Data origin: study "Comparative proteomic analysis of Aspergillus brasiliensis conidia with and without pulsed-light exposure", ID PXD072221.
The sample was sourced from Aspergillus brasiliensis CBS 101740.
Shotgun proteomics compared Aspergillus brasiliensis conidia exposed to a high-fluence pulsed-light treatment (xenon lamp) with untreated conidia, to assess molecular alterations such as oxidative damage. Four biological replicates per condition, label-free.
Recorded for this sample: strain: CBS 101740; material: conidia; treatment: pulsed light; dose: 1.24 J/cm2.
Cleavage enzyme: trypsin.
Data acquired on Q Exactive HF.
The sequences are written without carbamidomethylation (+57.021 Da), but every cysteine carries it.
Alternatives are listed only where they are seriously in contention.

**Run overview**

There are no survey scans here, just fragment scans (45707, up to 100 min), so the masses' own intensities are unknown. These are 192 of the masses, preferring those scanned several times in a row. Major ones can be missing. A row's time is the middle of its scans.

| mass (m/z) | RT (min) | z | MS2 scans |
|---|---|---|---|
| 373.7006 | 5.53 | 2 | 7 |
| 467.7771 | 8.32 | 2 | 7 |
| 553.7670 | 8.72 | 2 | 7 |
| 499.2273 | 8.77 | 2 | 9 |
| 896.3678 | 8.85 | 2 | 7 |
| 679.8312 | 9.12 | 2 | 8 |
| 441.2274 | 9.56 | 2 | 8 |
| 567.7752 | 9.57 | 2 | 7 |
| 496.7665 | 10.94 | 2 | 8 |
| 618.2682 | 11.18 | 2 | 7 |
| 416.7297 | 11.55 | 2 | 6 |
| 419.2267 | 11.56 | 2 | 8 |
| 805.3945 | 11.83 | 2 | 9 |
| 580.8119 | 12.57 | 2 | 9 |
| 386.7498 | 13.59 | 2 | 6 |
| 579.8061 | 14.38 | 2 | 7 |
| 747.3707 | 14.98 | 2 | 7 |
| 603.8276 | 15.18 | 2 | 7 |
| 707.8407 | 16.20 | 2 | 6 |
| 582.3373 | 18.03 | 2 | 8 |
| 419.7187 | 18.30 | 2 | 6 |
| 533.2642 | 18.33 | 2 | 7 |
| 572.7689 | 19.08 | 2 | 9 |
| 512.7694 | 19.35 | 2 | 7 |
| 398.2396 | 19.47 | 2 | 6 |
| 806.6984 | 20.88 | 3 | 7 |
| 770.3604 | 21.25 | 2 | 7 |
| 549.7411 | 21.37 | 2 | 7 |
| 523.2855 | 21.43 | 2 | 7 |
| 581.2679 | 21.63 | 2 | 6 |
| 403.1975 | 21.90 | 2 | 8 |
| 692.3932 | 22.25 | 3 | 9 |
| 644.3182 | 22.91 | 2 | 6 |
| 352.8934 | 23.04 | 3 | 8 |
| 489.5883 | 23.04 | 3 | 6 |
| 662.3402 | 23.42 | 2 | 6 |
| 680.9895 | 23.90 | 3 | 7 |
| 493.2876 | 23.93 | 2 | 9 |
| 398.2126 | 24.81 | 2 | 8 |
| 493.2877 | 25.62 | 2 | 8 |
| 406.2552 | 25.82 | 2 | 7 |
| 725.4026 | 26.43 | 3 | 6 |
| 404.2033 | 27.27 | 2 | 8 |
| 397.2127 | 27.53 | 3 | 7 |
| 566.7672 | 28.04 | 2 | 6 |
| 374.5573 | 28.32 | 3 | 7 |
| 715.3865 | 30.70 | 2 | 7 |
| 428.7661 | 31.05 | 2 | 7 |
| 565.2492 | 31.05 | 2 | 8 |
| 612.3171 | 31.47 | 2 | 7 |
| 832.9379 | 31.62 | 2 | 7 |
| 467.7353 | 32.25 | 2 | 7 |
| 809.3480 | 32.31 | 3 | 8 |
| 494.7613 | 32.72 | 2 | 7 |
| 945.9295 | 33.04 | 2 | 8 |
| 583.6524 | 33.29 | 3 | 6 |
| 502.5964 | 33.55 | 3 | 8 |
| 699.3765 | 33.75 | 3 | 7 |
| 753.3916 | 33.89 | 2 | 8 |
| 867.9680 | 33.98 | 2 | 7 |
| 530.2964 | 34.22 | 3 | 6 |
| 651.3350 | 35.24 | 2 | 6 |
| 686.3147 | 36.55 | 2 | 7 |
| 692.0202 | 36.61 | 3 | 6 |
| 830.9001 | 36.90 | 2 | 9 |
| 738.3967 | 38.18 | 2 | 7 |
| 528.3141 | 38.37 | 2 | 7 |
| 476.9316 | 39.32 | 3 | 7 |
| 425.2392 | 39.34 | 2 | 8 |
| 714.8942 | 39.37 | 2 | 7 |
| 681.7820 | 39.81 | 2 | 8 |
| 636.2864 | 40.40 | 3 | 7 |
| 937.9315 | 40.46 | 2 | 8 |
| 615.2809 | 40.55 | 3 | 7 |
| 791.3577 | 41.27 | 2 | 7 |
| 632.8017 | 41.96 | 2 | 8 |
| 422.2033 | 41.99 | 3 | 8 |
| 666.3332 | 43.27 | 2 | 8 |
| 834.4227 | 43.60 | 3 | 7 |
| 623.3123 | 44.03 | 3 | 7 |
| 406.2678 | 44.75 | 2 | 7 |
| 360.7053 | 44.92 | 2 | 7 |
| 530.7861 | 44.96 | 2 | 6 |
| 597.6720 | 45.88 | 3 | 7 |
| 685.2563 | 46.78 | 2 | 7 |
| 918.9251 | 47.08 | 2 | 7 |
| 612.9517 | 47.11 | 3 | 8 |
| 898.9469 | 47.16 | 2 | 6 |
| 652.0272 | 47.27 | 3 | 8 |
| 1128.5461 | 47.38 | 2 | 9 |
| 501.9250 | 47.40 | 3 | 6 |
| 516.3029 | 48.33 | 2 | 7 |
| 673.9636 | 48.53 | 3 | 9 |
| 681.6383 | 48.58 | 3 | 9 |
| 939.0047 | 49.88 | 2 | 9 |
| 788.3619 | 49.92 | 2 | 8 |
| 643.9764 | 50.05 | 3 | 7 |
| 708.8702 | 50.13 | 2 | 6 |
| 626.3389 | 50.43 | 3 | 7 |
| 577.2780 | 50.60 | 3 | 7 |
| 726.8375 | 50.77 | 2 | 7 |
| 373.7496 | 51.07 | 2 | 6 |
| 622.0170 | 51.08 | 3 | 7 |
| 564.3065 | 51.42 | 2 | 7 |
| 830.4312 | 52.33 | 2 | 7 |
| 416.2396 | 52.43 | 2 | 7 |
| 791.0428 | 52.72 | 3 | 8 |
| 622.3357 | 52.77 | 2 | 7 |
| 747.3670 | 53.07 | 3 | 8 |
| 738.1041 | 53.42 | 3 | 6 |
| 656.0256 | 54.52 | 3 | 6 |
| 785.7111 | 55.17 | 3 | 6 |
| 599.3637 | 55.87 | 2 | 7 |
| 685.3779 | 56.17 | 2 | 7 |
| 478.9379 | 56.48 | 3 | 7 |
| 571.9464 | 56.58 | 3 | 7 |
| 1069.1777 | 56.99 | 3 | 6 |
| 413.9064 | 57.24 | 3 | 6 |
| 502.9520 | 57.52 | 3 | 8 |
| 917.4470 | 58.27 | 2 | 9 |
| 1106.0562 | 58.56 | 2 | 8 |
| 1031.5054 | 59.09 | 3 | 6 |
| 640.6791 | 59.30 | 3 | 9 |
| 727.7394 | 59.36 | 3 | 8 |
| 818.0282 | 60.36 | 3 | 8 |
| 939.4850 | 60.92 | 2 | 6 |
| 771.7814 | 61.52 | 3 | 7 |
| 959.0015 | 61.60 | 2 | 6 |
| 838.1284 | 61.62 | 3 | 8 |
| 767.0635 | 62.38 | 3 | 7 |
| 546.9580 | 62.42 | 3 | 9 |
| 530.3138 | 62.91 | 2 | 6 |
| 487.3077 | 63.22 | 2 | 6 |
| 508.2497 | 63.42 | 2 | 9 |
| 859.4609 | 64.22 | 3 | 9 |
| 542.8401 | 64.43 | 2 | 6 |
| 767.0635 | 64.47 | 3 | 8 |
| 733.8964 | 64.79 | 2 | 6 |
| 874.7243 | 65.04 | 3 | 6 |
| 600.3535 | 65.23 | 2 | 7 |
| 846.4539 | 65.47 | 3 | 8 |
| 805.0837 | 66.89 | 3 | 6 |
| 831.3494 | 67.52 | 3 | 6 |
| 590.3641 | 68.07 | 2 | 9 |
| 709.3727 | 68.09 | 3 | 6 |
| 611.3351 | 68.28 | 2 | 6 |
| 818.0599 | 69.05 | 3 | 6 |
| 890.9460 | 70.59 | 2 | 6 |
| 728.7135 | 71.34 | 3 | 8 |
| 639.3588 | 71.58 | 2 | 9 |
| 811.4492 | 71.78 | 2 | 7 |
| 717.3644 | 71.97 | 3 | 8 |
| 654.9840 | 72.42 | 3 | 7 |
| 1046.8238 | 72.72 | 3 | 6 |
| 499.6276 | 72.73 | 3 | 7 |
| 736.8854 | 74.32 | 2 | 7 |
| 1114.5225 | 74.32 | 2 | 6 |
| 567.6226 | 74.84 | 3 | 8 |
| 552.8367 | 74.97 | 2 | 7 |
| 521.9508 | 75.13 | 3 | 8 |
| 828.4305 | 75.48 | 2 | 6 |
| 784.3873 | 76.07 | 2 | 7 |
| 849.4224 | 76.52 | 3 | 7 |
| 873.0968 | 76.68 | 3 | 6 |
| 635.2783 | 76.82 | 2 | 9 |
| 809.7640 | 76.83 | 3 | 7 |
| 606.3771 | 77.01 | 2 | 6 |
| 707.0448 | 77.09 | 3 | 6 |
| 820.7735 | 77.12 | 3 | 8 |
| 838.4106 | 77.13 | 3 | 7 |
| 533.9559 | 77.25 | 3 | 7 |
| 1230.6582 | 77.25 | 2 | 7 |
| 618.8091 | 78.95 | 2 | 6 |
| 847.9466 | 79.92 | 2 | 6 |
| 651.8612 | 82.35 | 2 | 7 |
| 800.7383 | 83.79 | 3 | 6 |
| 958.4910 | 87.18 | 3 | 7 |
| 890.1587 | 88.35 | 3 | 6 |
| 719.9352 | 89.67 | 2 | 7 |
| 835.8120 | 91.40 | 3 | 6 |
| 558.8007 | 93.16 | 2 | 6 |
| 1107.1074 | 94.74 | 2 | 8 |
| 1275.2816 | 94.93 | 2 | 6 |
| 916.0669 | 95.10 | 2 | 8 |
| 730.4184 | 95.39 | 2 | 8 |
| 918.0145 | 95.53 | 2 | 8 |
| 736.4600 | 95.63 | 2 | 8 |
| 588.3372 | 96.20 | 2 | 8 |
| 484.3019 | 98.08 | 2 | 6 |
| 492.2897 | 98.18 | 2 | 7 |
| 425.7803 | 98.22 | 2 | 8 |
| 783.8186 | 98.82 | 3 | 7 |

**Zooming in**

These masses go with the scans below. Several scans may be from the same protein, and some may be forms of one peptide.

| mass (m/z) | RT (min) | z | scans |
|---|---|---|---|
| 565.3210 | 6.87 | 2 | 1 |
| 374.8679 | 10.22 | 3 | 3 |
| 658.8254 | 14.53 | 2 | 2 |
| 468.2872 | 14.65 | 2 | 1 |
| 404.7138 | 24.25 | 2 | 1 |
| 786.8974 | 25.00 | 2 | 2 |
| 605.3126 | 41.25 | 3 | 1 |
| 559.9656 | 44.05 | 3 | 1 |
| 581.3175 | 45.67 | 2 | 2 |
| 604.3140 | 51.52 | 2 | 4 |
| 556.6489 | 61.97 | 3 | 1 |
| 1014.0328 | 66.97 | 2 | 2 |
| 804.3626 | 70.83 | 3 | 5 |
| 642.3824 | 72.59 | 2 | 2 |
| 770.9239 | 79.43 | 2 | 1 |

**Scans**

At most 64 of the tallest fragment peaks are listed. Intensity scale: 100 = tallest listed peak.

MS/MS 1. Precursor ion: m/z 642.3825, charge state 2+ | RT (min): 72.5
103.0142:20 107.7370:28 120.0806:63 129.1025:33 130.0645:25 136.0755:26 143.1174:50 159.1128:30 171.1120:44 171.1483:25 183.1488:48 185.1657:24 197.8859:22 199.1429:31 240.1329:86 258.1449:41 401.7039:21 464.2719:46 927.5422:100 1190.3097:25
Fragment assignments: y9 (927.5422) | y9++ (464.2719) | b2 +GL (171.1120) | b3 +S (258.1449) | y1-H2O (129.1025) | b3-H2O (240.1329) | a2 (143.1174)
Peptide matches:
#1 GLSVPDTGLALLK (good)
Protein: Farnesyl pyrophosphate synthase (ASPBRDRAFT_192017, A0A1L9UVQ0)

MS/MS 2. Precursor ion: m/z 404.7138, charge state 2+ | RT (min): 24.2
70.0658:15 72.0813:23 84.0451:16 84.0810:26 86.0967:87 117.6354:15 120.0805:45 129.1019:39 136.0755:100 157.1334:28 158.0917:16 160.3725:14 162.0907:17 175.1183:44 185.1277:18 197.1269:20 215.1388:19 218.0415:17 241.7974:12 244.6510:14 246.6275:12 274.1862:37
Fragment assignments: none
Peptide matches: no confident match

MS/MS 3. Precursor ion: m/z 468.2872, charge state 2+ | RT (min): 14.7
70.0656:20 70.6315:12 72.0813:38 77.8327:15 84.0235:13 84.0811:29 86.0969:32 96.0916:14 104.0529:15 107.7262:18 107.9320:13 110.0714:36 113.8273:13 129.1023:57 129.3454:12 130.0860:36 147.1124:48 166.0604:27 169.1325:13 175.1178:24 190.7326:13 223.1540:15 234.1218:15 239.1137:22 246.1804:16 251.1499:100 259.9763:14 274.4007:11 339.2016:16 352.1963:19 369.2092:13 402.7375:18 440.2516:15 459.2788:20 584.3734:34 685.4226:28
Fragment assignments: y1 +K (147.1124) | y2 +V (246.1804) | y6 (584.3734) | y7 +T (685.4226) | b2 +LH (251.1499) | b3 +T (352.1963) | y1-H2O (129.1023) | y1-NH3 (130.0860) | y8-H2O++ (402.7375) | a2 (223.1540) | precursor-H2O++ (459.2788) | int(HT) (239.1137) | int(PVAA) (339.2016) | int(TPVA) (369.2092) | immonium P (70.0656) | immonium V (72.0813) | immonium K-NH3 (84.0811) | immonium L/I (86.0969) | immonium H (110.0714)
Peptide matches:
#1 LHTPVAAVK (good)
Protein: Eukaryotic translation initiation factor 5B (ASPBRDRAFT_193814, A0A1L9UTS9)

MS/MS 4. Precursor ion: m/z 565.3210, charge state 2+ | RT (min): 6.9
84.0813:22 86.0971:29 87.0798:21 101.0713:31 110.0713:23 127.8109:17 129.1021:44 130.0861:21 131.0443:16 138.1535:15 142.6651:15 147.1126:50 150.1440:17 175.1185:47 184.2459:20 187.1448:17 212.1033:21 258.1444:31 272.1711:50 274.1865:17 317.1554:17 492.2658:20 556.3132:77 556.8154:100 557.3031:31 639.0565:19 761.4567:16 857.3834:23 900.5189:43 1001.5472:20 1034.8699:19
Fragment assignments: none
Peptide matches: no confident match

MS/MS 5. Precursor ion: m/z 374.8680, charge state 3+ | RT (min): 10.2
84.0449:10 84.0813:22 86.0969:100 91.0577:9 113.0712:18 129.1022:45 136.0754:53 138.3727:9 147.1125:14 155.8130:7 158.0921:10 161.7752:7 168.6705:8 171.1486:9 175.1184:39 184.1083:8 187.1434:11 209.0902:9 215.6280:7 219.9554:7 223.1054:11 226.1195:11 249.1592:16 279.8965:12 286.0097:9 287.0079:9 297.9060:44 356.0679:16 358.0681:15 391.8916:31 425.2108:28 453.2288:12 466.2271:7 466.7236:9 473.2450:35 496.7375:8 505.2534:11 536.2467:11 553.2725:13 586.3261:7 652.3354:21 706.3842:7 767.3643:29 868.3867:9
Fragment assignments: y1 +R (175.1184) | y3 +SY (425.2108) | y4 +Q (553.2725) | y5 +V (652.3354) | y6 +D (767.3643) | y8++ +NK (505.2534) | y1-NH3 (158.0921) | y4-NH3 (536.2467) | y8-NH3++ (496.7375) | b8-NH3++ (466.2271) | immonium Q-NH3 (84.0449) | immonium K-NH3 (84.0813) | immonium L/I (86.0969) | immonium Y (136.0754)
Peptide matches:
#1 LNKDVQSYR (firm)
Protein: 40S ribosomal protein S25 (ASPBRDRAFT_39634, A0A1L9US89)

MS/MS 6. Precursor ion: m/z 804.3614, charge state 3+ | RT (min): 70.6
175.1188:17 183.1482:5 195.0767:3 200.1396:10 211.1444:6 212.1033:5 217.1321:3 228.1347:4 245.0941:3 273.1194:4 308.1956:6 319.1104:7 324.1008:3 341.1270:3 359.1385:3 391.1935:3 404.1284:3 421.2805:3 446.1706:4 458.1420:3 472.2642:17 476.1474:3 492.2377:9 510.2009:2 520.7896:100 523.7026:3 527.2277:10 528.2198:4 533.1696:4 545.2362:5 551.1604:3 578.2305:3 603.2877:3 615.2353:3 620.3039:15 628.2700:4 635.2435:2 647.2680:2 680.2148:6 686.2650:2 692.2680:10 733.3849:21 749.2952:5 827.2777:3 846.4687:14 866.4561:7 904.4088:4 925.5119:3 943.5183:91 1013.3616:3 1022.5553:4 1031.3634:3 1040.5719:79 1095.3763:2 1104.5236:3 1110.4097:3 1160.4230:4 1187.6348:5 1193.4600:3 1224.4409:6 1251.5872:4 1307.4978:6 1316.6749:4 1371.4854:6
Fragment assignments: y1 +R (175.1188) | y6 (620.3039) | y7 +L (733.3849) | y8 +L (846.4687) | y9 +P (943.5183) | y9++ (472.2642) | y9-H2O (925.5119)
Peptide matches:
#1 HMLGMGAEYSEM(+15.99)DPLLTESGAR (tentative)
#2 HMLGMGAEYSEM(+15.99)DLPLTESGAR (speculative)

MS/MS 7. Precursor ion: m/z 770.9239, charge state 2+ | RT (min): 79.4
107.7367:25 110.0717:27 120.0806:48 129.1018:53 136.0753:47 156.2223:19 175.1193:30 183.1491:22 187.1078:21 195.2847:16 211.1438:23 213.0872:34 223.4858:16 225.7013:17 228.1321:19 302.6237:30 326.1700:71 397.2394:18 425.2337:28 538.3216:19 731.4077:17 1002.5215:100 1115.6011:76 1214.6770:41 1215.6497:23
Fragment assignments: y1 +R (175.1193) | y7 (731.4077) | y10 +GVD (1002.5215) | y11 +I (1115.6011) | y12 +V (1214.6770) | b2 +DP (213.0872) | b3 +I (326.1700) | b4 +V (425.2337) | b5 +I (538.3216) | int(PI-CO) (183.1491) | int(PI) (211.1438)
Peptide matches:
#1 DPIVIGVDVAEGSLR picked at isotope +1 (good)
Protein: Eukaryotic translation initiation factor 5B (ASPBRDRAFT_193814, A0A1L9UTS9)

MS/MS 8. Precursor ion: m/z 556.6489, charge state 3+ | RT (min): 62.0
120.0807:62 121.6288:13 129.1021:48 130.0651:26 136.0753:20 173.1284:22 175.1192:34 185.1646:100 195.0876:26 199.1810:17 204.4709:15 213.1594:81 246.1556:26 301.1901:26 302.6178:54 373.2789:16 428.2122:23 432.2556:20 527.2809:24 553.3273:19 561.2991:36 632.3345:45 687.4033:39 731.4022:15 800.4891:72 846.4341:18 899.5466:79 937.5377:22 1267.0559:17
Fragment assignments: y1 +R (175.1192) | y4 +GSL (432.2556) | y5 +E (561.2991) | y6 +A (632.3345) | y7 +V (731.4022) | y8 +D (846.4341) | b5 (553.3273) | b9 (937.5377)
Peptide matches:
#1 KDPIVIGVDVAEGSLR (good)
Protein: Eukaryotic translation initiation factor 5B (ASPBRDRAFT_193814, A0A1L9UTS9)

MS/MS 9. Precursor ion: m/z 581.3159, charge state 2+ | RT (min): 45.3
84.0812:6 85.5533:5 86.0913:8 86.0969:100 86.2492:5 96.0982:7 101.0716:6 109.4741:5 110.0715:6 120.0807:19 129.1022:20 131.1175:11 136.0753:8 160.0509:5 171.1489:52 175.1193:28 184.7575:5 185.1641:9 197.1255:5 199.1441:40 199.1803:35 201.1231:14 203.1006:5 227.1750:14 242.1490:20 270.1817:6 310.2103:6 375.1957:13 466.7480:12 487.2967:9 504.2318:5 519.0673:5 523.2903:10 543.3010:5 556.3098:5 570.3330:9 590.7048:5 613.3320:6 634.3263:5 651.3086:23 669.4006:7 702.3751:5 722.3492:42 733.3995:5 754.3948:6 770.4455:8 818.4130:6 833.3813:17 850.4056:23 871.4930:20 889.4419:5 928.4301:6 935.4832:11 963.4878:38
Fragment assignments: y1 +R (175.1193) | y3 +AE (375.1957) | y5 +FE (651.3086) | y6 +A (722.3492) | y7 +Q (850.4056) | y8 +L (963.4878) | b2 +VV (199.1441) | y7-NH3 (833.3813) | a2 (171.1489) | int(LQ) (242.1490) | immonium L/I (86.0969) | immonium Q (101.0716) | immonium F (120.0807)
Peptide matches:
#1 VVLQAFEAER (firm)
Protein: Adenylyl cyclase-associated protein (ASPBRDRAFT_41332, A0A1L9UPL0)

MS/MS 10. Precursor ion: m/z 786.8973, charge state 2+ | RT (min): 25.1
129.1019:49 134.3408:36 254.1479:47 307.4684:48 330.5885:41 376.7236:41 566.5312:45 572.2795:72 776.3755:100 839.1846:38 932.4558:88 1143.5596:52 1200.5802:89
Fragment assignments: y7 (776.3755) | y9 +GV (932.4558) | y11 +PN (1143.5596) | y11++ (572.2795) | y12 +G (1200.5802) | y1-H2O (129.1019) | b3-H2O (254.1479)
Peptide matches:
#1 LSATGPNGVSNEEVAK (good)
Protein: Actin-related protein 4 (ASPBRDRAFT_116277, A0A1L9UUU3)

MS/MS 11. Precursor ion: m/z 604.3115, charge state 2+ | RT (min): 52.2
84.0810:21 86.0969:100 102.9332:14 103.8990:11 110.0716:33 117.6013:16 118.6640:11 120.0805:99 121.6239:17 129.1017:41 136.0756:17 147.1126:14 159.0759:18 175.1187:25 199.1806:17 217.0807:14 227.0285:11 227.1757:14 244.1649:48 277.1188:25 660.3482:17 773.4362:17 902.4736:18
Fragment assignments: y1 +K (147.1126) | y2 +P (244.1649) | y6 (660.3482) | y7 +L (773.4362) | y8 +E (902.4736) | b2 +SA (159.0759) | y1-H2O (129.1017) | int(LI-CO) (199.1806) | int(LI) (227.1757) | int(FE) (277.1188) | immonium K-NH3 (84.0810) | immonium L/I (86.0969) | immonium F (120.0805)
Peptide matches:
#1 SAFELITSDPK (firm)
Protein: Succinate--CoA ligase [ADP-forming] subunit beta, mitochondrial (ASPBRDRAFT_165149, A0A1L9UZ11)

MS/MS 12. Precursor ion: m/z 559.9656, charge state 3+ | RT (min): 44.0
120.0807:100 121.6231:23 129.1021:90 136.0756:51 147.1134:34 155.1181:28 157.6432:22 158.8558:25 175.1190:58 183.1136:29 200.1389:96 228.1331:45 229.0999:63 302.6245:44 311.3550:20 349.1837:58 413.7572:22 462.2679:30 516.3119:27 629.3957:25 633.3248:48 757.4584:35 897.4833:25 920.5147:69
Fragment assignments: y1 +R (175.1190) | y4 +EIV (516.3119) | y5 +L (629.3957) | y6 +Q (757.4584) | y7 +Y (920.5147) | b2 +NL (228.1331) | a2 (200.1389) | immonium Y (136.0756)
Peptide matches:
#1 NLASDEKYQLEIVR (good)
Protein: Vacuolar protein 8 (ASPBRDRAFT_24913, A0A1L9UZS1)

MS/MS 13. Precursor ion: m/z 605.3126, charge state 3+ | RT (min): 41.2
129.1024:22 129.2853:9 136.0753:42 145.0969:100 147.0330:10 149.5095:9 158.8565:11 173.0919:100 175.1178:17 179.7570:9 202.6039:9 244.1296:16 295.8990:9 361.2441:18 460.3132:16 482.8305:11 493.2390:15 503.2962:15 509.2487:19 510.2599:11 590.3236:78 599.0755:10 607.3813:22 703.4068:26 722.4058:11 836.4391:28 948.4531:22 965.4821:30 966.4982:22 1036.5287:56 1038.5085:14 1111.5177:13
Fragment assignments: y1 +R (175.1178) | y4 +SQI (503.2962) | y5 +S (590.3236) | y6 +I (703.4068) | y9 +GDY (1038.5085) | b5 (509.2487) | b10 (948.4531) | b11 +Y (1111.5177) | b4-H2O++ (202.6039) | a2 (129.1024) | immonium Y (136.0753)
Peptide matches:
#1 GVQHSPLGGDYISSQIR (good)
Protein: Actin-related protein 4 (ASPBRDRAFT_116277, A0A1L9UUU3)
Probable second peptide in the scan: TAAENDFVTLK [z=2] - b2 (173.0919) | b3 (244.1296) | y3 (361.2441) | y4 (460.3132) | y5 (607.3813) | y6 (722.4058) | y9 (1036.5287)

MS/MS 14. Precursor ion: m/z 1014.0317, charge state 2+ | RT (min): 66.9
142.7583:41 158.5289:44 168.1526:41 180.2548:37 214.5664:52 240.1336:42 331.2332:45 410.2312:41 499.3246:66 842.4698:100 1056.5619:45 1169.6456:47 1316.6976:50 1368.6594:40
Fragment assignments: y3 +AIK (331.2332) | y5 +PA (499.3246) | y10 (842.4698) | y12 +DV (1056.5619) | y13 +L (1169.6456) | int(PAA) (240.1336)
Peptide matches:
#1 LNGGSPANFLDVGGGATPAAIK (good)
Protein: Succinate--CoA ligase [ADP-forming] subunit beta, mitochondrial (ASPBRDRAFT_165149, A0A1L9UZ11)

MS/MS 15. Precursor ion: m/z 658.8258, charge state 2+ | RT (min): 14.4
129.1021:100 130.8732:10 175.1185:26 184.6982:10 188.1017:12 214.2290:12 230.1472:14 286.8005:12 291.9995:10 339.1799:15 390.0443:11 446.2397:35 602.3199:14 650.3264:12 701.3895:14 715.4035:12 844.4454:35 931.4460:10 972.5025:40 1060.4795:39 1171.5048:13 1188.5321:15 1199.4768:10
Fragment assignments: y1 +R (175.1185) | y7 (701.3895) | y9 +DD (931.4460) | y10 +E (1060.4795) | y11 +Q (1188.5321) | y11-NH3 (1171.5048)
Peptide matches:
#1 KQEDDLEAAAAR (good)
Protein: Eukaryotic translation initiation factor 5B (ASPBRDRAFT_193814, A0A1L9UTS9)

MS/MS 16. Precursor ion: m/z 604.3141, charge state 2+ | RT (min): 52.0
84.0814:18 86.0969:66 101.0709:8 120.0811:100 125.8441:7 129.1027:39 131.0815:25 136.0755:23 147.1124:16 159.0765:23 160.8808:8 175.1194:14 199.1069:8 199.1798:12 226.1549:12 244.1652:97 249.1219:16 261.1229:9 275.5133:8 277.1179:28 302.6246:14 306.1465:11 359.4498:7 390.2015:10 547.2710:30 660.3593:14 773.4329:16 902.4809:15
Same precursor as scan 11 and at about the same time. Recurring here: scan 11's b2, y1, y2, y6, y7 and y8.
Fragment assignments: y1 +K (147.1124) | y2 +P (244.1652) | y5 +TSD (547.2710) | y6 +I (660.3593) | y7 +L (773.4329) | y8 +E (902.4809) | b2 +SA (159.0765) | b3 +F (306.1465) | y1-H2O (129.1027) | y2-H2O (226.1549) | a2 (131.0815) | int(FE-CO) (249.1219) | int(FE) (277.1179) | int(FEL) (390.2015) | immonium K-NH3 (84.0814) | immonium L/I (86.0969) | immonium F (120.0811)
Peptide matches:
#1 SAFELITSDPK (firm)
Protein: Succinate--CoA ligase [ADP-forming] subunit beta, mitochondrial (ASPBRDRAFT_165149, A0A1L9UZ11)

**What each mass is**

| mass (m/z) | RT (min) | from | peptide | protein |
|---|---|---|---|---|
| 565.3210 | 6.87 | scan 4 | no label | - |
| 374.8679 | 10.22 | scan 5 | LNKDVQSYR | 40S ribosomal protein S25 (A0A1L9US89) |
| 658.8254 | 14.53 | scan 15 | KQEDDLEAAAAR | Eukaryotic translation initiation factor 5B (A0A1L9UTS9) |
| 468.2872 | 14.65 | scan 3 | LHTPVAAVK | Eukaryotic translation initiation factor 5B (A0A1L9UTS9) |
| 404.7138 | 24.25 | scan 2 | no label | - |
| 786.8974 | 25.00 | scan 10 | LSATGPNGVSNEEVAK | Actin-related protein 4 (A0A1L9UUU3) |
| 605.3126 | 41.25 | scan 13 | GVQHSPLGGDYISSQIR | Actin-related protein 4 (A0A1L9UUU3) |
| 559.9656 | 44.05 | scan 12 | NLASDEKYQLEIVR | Vacuolar protein 8 (A0A1L9UZS1) |
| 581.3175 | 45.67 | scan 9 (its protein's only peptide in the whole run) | VVLQAFEAER | Adenylyl cyclase-associated protein (A0A1L9UPL0) (rests on one peptide) |
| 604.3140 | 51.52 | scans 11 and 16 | SAFELITSDPK | Succinate--CoA ligase [ADP-forming] subunit beta, mitochondrial (A0A1L9UZ11) |
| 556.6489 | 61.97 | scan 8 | KDPIVIGVDVAEGSLR | Eukaryotic translation initiation factor 5B (A0A1L9UTS9) |
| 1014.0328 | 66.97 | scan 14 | LNGGSPANFLDVGGGATPAAIK | Succinate--CoA ligase [ADP-forming] subunit beta, mitochondrial (A0A1L9UZ11) |
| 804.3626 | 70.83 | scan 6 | HMLGMGAEYSEM(+15.99)DPLLTESGAR (uncertain) | - |
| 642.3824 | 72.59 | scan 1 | GLSVPDTGLALLK | Farnesyl pyrophosphate synthase (A0A1L9UVQ0) |
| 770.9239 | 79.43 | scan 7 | DPIVIGVDVAEGSLR picked at isotope +1 | Eukaryotic translation initiation factor 5B (A0A1L9UTS9) |

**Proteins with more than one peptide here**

- Scans 3, 7, 8 and 15: 4 peptides of Eukaryotic translation initiation factor 5B (ASPBRDRAFT_193814, A0A1L9UTS9). These scans cover residues 321-332 and 943-967 of its 1063 residues.
- Scans 10 and 13: 2 peptides of Actin-related protein 4 (ASPBRDRAFT_116277, A0A1L9UUU3). These scans cover residues 213-229 and 303-318 of its 472 residues.
- Scans 11, 14 and 16: 2 peptides of Succinate--CoA ligase [ADP-forming] subunit beta, mitochondrial (ASPBRDRAFT_165149, A0A1L9UZ11). These scans cover residues 317-349 of its 443 residues.